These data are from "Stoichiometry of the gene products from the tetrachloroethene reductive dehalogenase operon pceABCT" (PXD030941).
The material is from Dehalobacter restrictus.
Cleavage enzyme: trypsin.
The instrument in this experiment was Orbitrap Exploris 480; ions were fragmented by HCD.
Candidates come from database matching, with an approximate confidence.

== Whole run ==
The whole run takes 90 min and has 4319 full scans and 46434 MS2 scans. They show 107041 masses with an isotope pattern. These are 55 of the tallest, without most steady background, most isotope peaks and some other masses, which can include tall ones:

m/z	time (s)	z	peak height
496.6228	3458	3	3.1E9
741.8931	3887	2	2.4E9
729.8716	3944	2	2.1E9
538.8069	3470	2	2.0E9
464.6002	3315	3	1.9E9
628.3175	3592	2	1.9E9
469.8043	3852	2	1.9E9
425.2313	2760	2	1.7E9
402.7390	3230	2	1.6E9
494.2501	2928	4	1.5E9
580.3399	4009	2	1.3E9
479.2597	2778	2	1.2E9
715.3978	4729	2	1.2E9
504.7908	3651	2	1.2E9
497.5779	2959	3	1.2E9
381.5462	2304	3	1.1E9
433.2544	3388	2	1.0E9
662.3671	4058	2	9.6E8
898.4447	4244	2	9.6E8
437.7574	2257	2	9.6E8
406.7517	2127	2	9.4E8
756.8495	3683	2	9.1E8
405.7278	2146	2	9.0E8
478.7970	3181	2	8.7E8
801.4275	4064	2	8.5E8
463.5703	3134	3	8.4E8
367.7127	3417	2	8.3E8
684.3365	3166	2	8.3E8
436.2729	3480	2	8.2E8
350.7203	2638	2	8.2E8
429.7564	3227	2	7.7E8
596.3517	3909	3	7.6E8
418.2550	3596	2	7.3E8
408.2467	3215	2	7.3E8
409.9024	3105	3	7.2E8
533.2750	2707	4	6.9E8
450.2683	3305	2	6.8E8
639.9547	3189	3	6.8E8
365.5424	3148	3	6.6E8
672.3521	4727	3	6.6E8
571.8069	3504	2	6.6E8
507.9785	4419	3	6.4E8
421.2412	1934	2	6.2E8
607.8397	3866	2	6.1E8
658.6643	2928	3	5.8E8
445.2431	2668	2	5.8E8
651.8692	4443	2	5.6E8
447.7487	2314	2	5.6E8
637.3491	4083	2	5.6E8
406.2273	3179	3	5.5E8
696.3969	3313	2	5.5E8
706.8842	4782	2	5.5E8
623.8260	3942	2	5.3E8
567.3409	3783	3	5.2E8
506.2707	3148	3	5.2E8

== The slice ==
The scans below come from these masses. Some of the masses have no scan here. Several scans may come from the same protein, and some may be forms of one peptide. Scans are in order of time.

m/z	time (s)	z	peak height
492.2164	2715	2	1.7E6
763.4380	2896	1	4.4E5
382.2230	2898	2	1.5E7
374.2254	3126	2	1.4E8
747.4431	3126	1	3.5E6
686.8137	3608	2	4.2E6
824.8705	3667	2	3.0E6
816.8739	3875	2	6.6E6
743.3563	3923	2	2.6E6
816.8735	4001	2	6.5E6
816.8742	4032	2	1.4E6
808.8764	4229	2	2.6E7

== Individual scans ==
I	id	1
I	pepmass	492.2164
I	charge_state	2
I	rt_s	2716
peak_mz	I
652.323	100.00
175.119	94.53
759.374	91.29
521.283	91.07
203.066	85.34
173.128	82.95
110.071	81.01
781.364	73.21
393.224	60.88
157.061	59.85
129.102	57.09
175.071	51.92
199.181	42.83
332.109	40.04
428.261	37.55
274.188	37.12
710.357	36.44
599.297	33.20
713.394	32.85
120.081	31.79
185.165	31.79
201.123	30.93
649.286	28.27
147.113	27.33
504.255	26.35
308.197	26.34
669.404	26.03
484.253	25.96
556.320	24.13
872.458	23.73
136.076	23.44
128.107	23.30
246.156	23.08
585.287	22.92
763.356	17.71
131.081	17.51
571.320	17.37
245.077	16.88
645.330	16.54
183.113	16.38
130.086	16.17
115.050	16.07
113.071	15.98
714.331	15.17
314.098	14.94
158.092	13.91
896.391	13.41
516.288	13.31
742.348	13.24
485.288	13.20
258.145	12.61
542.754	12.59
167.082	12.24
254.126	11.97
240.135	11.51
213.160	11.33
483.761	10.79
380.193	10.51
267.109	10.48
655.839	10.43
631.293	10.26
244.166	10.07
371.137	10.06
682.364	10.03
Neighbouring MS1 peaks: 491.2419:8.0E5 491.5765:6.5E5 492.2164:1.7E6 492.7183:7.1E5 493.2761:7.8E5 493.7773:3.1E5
Peptide: SDEMQFAR
Estimated probability: 0.99
Protein: Cell division protein FtsZ (ftsZ, A0A857DJR7)
Fragment annotation: 120.081 -> imm. F | 158.092 -> y1-NH3 | 175.071 -> a2 | 175.119 -> y1 | 203.066 -> b2 | 246.156 -> y2 | 314.098 -> b3-H2O | 332.109 -> b3 | 393.224 -> y3 | 504.255 -> y4-NH3 | 521.283 -> y4 | 652.323 -> y5 | 763.356 -> y6-H2O | 781.364 -> y6 | 896.391 -> y7

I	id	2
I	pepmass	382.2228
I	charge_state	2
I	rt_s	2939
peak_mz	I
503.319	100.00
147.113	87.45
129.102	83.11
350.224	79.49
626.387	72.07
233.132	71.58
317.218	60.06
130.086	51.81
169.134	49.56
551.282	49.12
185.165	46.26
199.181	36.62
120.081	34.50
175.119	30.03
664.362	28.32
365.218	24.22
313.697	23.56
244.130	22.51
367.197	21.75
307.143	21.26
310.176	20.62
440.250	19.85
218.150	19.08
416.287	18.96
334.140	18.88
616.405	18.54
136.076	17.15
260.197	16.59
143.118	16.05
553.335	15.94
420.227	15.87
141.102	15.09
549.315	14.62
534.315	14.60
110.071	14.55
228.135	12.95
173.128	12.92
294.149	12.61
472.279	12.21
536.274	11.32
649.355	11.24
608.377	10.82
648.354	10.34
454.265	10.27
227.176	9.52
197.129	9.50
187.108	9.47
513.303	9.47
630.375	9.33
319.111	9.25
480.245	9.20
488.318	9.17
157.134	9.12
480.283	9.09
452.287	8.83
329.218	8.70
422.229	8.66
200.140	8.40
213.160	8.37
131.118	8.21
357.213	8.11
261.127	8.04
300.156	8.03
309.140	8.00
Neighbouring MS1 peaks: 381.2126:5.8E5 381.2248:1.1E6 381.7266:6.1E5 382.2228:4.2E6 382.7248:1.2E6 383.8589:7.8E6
Peptide: M[Oxidation]ISVGLK
Estimated probability: 0.99
Protein: Cell division protein FtsZ (ftsZ, A0A857DJR7)
Fragment annotation: 129.102 -> y1-H2O | 130.086 -> y1-NH3 | 147.113 -> y1 | 197.129 -> b2-CH4SO | 233.132 -> a2 | 244.130 -> int SVG | 260.197 -> y2 | 261.127 -> b2 | 317.218 -> y3 | 350.224 -> prec-CH4SO(2+) | 357.213 -> int ISVG | 416.287 -> y4 | 440.250 -> b5-CH4SO | 503.319 -> y5 | 553.335 -> b6-CH4SO | 616.405 -> y6

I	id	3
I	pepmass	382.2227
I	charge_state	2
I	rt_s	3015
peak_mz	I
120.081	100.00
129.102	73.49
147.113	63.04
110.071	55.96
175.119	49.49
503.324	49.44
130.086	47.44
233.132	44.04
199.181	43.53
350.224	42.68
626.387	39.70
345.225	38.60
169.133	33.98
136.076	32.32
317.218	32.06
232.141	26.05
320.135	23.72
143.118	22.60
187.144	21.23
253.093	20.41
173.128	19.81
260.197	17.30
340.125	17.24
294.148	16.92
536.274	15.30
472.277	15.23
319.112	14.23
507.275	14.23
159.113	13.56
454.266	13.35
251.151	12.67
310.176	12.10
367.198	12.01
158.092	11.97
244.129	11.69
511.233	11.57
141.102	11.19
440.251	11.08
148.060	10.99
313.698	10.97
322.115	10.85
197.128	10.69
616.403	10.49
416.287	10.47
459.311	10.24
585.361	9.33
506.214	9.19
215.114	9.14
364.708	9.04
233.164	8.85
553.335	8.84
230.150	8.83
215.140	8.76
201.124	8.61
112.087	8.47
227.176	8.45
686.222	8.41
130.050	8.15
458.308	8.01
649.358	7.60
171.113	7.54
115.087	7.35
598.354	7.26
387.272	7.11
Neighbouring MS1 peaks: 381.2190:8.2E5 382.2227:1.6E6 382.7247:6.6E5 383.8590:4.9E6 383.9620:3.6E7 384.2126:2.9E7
The same precursor as scan 2. The peaks in common include that scan's y1, y2, y3, y4, y5 and y6.
Peptide: M[Oxidation]ISVGLK
Estimated probability: 0.99
Protein: Cell division protein FtsZ (ftsZ, A0A857DJR7)
Fragment annotation: 129.102 -> y1-H2O | 130.086 -> y1-NH3 | 147.113 -> y1 | 197.128 -> b2-CH4SO | 233.132 -> a2 | 244.129 -> int SVG | 260.197 -> y2 | 317.218 -> y3 | 350.224 -> prec-CH4SO(2+) | 416.287 -> y4 | 440.251 -> b5-CH4SO | 503.324 -> y5 | 553.335 -> b6-CH4SO | 616.403 -> y6

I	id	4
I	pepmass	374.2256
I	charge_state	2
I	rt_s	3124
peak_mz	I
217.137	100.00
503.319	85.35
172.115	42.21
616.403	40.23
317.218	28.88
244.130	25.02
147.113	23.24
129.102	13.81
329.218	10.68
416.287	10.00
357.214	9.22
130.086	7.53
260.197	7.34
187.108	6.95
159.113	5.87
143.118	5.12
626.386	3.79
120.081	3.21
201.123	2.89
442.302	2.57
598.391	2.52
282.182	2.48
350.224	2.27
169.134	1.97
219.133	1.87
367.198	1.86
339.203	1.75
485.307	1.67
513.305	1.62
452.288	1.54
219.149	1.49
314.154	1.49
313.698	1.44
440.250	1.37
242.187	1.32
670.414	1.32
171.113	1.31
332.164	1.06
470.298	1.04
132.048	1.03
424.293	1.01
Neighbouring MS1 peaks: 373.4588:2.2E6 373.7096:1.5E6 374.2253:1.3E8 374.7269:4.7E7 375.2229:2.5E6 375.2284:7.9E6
Compared with scan 3, the neutral mass is about 15.99 Da lighter. Shared peaks include that scan's y1, y2, y3, y4, y5 and y6.
Peptide: MISVGLK
Estimated probability: 0.99
Protein: Cell division protein FtsZ (ftsZ, A0A857DJR7)
Fragment annotation: 129.102 -> y1-H2O | 130.086 -> y1-NH3 | 143.118 -> int GL-CO | 147.113 -> y1 | 159.113 -> int SV-CO | 171.113 -> int GL | 187.108 -> int SV | 201.123 -> int IS | 217.137 -> a2 | 242.187 -> y2-H2O | 244.130 -> int SVG | 260.197 -> y2 | 314.154 -> b3-H2O | 317.218 -> y3 | 332.164 -> b3 | 357.214 -> int ISVG | 416.287 -> y4 | 485.307 -> y5-H2O | 503.319 -> y5 | 598.391 -> y6-H2O | 616.403 -> y6

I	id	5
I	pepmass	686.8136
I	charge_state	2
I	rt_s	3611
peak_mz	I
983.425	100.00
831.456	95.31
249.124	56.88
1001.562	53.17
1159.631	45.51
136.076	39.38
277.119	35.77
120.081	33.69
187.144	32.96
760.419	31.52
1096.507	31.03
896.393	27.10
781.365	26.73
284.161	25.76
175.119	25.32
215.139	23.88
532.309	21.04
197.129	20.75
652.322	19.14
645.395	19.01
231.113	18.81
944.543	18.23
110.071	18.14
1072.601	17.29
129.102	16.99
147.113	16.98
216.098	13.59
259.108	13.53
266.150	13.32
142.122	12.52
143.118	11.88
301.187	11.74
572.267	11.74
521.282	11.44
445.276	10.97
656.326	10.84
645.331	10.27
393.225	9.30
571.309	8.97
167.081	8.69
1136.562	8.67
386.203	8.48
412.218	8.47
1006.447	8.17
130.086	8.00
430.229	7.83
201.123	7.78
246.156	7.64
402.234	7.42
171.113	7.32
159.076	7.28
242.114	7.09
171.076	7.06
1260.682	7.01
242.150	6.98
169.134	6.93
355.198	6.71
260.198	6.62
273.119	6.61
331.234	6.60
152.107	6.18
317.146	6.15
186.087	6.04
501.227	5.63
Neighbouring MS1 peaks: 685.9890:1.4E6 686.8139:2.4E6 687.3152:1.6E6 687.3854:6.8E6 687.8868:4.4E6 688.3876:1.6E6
Compared with scan 1, the neutral mass is about 389.19 Da heavier. Recurring here: that scan's y1, y2, y3, y4, y5, y6 and y7.
Peptide: EFISDEMQFAR
Estimated probability: 0.99
Protein: Cell division protein FtsZ (ftsZ, A0A857DJR7)
Fragment annotation: 120.081 -> imm. F | 175.119 -> y1 | 246.156 -> y2 | 249.124 -> a2 | 259.108 -> b2-H2O | 277.119 -> b2 | 393.225 -> y3 | 521.282 -> y4 | 652.322 -> y5 | 781.365 -> y6 | 896.393 -> y7 | 983.425 -> y8 | 1096.507 -> y9

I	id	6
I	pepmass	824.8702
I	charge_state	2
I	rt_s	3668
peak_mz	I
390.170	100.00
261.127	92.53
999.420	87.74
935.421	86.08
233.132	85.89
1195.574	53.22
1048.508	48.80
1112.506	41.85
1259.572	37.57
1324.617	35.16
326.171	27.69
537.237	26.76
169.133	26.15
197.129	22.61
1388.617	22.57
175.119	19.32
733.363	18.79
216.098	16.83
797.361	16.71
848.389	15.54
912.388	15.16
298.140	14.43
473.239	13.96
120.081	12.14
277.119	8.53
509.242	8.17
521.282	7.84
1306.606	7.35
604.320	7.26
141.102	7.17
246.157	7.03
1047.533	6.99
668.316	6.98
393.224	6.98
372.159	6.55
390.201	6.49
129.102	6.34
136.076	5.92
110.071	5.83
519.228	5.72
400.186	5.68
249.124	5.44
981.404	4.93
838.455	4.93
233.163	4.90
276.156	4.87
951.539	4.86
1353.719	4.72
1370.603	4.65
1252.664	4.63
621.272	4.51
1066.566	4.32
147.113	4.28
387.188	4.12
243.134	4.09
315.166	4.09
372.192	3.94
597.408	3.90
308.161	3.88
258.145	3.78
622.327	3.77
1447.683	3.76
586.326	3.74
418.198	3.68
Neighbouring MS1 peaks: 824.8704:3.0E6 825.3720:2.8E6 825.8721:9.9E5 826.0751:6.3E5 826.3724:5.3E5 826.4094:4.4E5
Compared with scan 5, this peptide measures about 276.11 Da heavier. The peaks in common include scan 5's y1, y2, y3 and y4.
Peptide: M[Oxidation]LEFISDEM[Oxidation]QFAR
Estimated probability: 0.99
Protein: Cell division protein FtsZ (ftsZ, A0A857DJR7)
Fragment annotation: 120.081 -> imm. F | 175.119 -> y1 | 197.129 -> b2-CH4SO | 233.132 -> a2 | 243.134 -> int LE | 246.157 -> y2 | 249.124 -> int EF-CO | 261.127 -> b2 | 277.119 -> int EF | 326.171 -> b3-CH4SO | 372.159 -> b3-H2O | 372.192 -> int LEF-H2O | 390.170 -> b3 | 390.201 -> int LEF | 393.224 -> y3 | 473.239 -> b4-CH4SO | 509.242 -> a4 | 519.228 -> b4-H2O | 521.282 -> y4 | 537.237 -> b4 | 586.326 -> b5-CH4SO | 604.320 -> y5-CH4SO | 668.316 -> y5 | 733.363 -> y6-CH4SO | 797.361 -> y6 | 848.389 -> y7-CH4SO | 912.388 -> y7 | 935.421 -> y8-CH4SO | 999.420 -> y8 | 1048.508 -> y9-CH4SO | 1112.506 -> y9 | 1195.574 -> y10-CH4SO | 1259.572 -> y10 | 1324.617 -> y11-CH4SO | 1370.603 -> y11-H2O | 1388.617 -> y11

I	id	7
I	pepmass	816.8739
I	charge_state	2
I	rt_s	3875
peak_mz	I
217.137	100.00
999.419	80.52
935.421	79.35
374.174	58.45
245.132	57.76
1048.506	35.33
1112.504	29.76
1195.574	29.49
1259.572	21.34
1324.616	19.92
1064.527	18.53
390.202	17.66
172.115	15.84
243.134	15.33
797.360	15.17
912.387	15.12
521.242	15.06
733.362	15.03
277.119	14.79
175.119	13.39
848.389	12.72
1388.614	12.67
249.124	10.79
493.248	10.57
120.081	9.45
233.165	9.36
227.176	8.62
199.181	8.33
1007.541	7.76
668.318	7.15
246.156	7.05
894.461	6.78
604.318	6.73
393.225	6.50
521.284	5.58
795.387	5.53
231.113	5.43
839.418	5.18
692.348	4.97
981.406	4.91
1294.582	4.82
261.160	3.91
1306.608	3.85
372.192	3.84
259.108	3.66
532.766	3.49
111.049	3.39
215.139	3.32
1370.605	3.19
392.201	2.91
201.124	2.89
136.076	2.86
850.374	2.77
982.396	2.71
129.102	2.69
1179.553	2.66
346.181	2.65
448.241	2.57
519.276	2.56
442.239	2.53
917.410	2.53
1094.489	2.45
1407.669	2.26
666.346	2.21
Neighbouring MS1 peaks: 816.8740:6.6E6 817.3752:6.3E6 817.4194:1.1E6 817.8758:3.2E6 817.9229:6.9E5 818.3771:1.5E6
Compared with scan 6, this peptide measures about 15.99 Da lighter. Recurring here: scan 6's y4, y5, y6, y7, y8, y9, y10 and y11. Moved by the same mass: that scan's b2 to 245.132, b3 to 374.174, b4 to 521.242.
Peptide: MLEFISDEM[Oxidation]QFAR
Estimated probability: 0.99
Protein: Cell division protein FtsZ (ftsZ, A0A857DJR7)
Fragment annotation: 120.081 -> imm. F | 175.119 -> y1 | 201.124 -> int IS | 215.139 -> int LE-CO | 217.137 -> a2 | 233.165 -> int FI-CO | 243.134 -> int LE | 245.132 -> b2 | 246.156 -> y2 | 249.124 -> int EF-CO | 259.108 -> int EF-H2O | 261.160 -> int FI | 277.119 -> int EF | 346.181 -> a3 | 372.192 -> int LEF-H2O | 374.174 -> b3 | 390.202 -> int LEF | 393.225 -> y3 | 493.248 -> a4 | 521.242 -> b4 | 521.284 -> y4 | 604.318 -> y5-CH4SO | 668.318 -> y5 | 733.362 -> y6-CH4SO | 797.360 -> y6 | 848.389 -> y7-CH4SO | 912.387 -> y7 | 935.421 -> y8-CH4SO | 981.406 -> y8-H2O | 982.396 -> y8-NH3 | 999.419 -> y8 | 1048.506 -> y9-CH4SO | 1094.489 -> y9-H2O | 1112.504 -> y9 | 1195.574 -> y10-CH4SO | 1259.572 -> y10 | 1324.616 -> y11-CH4SO | 1370.605 -> y11-H2O | 1388.614 -> y11

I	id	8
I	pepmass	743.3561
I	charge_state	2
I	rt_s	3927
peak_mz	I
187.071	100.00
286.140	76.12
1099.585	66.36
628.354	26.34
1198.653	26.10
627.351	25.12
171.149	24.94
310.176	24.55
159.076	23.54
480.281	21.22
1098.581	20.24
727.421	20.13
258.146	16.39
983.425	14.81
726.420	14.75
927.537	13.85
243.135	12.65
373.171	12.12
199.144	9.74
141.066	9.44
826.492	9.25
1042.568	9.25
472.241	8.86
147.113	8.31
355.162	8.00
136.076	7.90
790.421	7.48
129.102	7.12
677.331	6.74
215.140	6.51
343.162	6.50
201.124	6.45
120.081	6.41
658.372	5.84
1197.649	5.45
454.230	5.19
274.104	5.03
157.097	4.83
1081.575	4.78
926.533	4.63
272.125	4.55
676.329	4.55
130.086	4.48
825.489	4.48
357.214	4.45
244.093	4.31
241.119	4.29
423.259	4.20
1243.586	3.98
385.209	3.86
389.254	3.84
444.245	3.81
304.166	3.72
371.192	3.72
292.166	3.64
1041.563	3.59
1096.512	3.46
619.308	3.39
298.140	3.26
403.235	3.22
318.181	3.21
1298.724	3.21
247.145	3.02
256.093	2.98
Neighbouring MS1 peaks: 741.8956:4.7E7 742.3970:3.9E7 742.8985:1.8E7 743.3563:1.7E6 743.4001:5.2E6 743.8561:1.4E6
Peptide: LEFISDEMQFAR
Estimated probability: 0.90
Protein: Cell division protein FtsZ (ftsZ, A0A857DJR7)
Fragment annotation: 120.081 -> imm. F | 215.140 -> a2 | 243.135 -> b2 | 983.425 -> y8 | 1096.512 -> y9 | 1243.586 -> y10

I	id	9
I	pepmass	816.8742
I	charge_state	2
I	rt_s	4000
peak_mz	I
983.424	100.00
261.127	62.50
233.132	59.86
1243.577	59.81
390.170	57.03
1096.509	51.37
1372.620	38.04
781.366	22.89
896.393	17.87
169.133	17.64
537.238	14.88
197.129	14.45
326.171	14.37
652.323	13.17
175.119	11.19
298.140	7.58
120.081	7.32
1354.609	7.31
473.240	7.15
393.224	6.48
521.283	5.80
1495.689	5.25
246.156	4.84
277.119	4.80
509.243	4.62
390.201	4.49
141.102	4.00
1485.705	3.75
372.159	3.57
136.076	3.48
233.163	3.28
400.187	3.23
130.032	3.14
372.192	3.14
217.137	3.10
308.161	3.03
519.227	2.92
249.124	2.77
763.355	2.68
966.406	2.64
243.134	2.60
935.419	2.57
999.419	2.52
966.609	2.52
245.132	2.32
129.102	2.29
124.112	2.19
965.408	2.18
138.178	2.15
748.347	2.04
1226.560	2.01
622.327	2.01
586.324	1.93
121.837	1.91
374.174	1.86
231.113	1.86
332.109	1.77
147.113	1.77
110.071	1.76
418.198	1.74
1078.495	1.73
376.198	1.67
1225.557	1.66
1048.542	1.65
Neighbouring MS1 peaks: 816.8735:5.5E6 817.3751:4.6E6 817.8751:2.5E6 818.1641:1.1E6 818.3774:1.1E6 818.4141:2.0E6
Same precursor as scan 7, but 2 min later. A modification may sit on another residue here, which would move the fragments between the two sites. The peaks in common include scan 7's y1, y2, y3 and y4.
Peptide: M[Oxidation]LEFISDEMQFAR
Estimated probability: 0.99
Protein: Cell division protein FtsZ (ftsZ, A0A857DJR7)
Fragment annotation: 120.081 -> imm. F | 175.119 -> y1 | 197.129 -> b2-CH4SO | 233.132 -> a2 | 243.134 -> int LE | 246.156 -> y2 | 249.124 -> int EF-CO | 261.127 -> b2 | 277.119 -> int EF | 326.171 -> b3-CH4SO | 332.109 -> int SDE | 372.159 -> b3-H2O | 372.192 -> int LEF-H2O | 376.198 -> y3-NH3 | 390.170 -> b3 | 390.201 -> int LEF | 393.224 -> y3 | 473.240 -> b4-CH4SO | 509.243 -> a4 | 519.227 -> b4-H2O | 521.283 -> y4 | 537.238 -> b4 | 586.324 -> b5-CH4SO | 652.323 -> y5 | 763.355 -> y6-H2O | 781.366 -> y6 | 896.393 -> y7 | 965.408 -> y8-H2O | 966.406 -> y8-NH3 | 983.424 -> y8 | 1078.495 -> y9-H2O | 1096.509 -> y9 | 1225.557 -> y10-H2O | 1226.560 -> y10-NH3 | 1243.577 -> y10 | 1354.609 -> y11-H2O | 1372.620 -> y11 | 1485.705 -> y12

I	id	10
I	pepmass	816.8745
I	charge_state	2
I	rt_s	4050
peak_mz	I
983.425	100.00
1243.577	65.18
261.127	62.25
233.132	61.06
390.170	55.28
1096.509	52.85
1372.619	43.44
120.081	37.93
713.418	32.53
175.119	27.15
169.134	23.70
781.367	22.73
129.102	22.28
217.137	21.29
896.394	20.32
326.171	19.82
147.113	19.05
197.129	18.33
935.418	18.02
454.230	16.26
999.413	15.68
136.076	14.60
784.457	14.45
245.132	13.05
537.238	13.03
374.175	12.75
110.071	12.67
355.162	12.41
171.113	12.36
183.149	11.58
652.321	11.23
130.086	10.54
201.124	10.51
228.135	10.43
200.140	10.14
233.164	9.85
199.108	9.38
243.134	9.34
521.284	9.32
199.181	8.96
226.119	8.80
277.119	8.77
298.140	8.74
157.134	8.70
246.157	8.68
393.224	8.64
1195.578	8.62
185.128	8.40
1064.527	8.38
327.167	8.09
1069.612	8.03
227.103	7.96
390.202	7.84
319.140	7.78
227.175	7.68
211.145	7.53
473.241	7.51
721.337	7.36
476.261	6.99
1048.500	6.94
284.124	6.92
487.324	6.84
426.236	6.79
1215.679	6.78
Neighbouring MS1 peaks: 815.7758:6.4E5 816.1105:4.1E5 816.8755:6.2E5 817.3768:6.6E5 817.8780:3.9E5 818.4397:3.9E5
The same precursor as scan 9. Recurring here: that scan's y4, y5, y6, y7, y8, y9, y10 and y11.
Peptide: M[Oxidation]LEFISDEMQFAR
Estimated probability: 0.99
Protein: Cell division protein FtsZ (ftsZ, A0A857DJR7)
Fragment annotation: 120.081 -> imm. F | 175.119 -> y1 | 197.129 -> b2-CH4SO | 201.124 -> int IS | 233.132 -> a2 | 243.134 -> int LE | 246.157 -> y2 | 261.127 -> b2 | 277.119 -> int EF | 326.171 -> b3-CH4SO | 390.170 -> b3 | 390.202 -> int LEF | 393.224 -> y3 | 473.241 -> b4-CH4SO | 521.284 -> y4 | 537.238 -> b4 | 652.321 -> y5 | 781.367 -> y6 | 896.394 -> y7 | 983.425 -> y8 | 1096.509 -> y9 | 1243.577 -> y10 | 1372.619 -> y11

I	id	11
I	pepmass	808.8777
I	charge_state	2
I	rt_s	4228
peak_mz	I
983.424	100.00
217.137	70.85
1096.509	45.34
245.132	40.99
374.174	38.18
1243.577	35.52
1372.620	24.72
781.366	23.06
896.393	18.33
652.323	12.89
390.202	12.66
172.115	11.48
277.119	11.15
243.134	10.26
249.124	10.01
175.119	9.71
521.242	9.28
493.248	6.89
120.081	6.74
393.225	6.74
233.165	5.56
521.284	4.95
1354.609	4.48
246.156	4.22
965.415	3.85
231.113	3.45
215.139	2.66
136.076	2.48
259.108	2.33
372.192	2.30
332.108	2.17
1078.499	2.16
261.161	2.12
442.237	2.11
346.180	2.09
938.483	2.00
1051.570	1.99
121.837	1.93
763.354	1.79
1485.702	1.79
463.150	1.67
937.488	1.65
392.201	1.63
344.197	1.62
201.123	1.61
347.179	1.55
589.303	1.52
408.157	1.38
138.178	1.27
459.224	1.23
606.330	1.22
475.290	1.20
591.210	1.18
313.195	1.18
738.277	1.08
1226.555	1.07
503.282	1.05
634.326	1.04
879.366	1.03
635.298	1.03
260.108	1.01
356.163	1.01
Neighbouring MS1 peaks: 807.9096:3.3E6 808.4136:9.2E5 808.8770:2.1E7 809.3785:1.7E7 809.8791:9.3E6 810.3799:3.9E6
Relative to scan 7, this peptide measures about 15.99 Da lighter. Recurring here: scan 7's b2, b3, b4, y1, y2, y3 and y4. Shifted by that mass: that scan's y5 to 652.323, y6 to 781.366, y7 to 896.393, y8 to 983.424, y9 to 1096.509.
Peptide: MLEFISDEMQFAR
Estimated probability: 0.99
Protein: Cell division protein FtsZ (ftsZ, A0A857DJR7)
Fragment annotation: 120.081 -> imm. F | 175.119 -> y1 | 201.123 -> int IS | 215.139 -> int LE-CO | 217.137 -> a2 | 233.165 -> int FI-CO | 243.134 -> int LE | 245.132 -> b2 | 246.156 -> y2 | 249.124 -> int EF-CO | 259.108 -> int EF-H2O | 260.108 -> int MQ | 261.161 -> int FI | 277.119 -> int EF | 332.108 -> int SDE | 346.180 -> a3 | 356.163 -> b3-H2O | 372.192 -> int LEF-H2O | 374.174 -> b3 | 390.202 -> int LEF | 393.225 -> y3 | 463.150 -> int SDEM | 493.248 -> a4 | 521.242 -> b4 | 521.284 -> y4 | 606.330 -> a5 | 634.326 -> b5 | 635.298 -> y5-NH3 | 652.323 -> y5 | 763.354 -> y6-H2O | 781.366 -> y6 | 879.366 -> y7-NH3 | 896.393 -> y7 | 983.424 -> y8 | 1078.499 -> y9-H2O | 1096.509 -> y9 | 1226.555 -> y10-NH3 | 1243.577 -> y10 | 1354.609 -> y11-H2O | 1372.620 -> y11 | 1485.702 -> y12

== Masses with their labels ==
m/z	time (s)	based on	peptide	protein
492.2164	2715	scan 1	SDEMQFAR	ftsZ
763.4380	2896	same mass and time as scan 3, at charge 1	M[Oxidation]ISVGLK	ftsZ
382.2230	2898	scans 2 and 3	M[Oxidation]ISVGLK	ftsZ
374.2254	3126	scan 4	MISVGLK	ftsZ
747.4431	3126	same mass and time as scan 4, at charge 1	MISVGLK	ftsZ
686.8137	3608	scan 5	EFISDEMQFAR	ftsZ
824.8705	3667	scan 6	M[Oxidation]LEFISDEM[Oxidation]QFAR	ftsZ
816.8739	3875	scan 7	MLEFISDEM[Oxidation]QFAR	ftsZ
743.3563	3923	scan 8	LEFISDEMQFAR	ftsZ
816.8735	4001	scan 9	M[Oxidation]LEFISDEMQFAR	ftsZ
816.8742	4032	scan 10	M[Oxidation]LEFISDEMQFAR	ftsZ
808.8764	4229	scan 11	MLEFISDEMQFAR	ftsZ

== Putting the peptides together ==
- Scans 1, 2, 3, 4, 5, 6, 7, 8, 9, 10 and 11: 5 peptides of Cell division protein FtsZ (ftsZ, A0A857DJR7). These scans cover residues 1-13 and 30-36 of its 354 residues.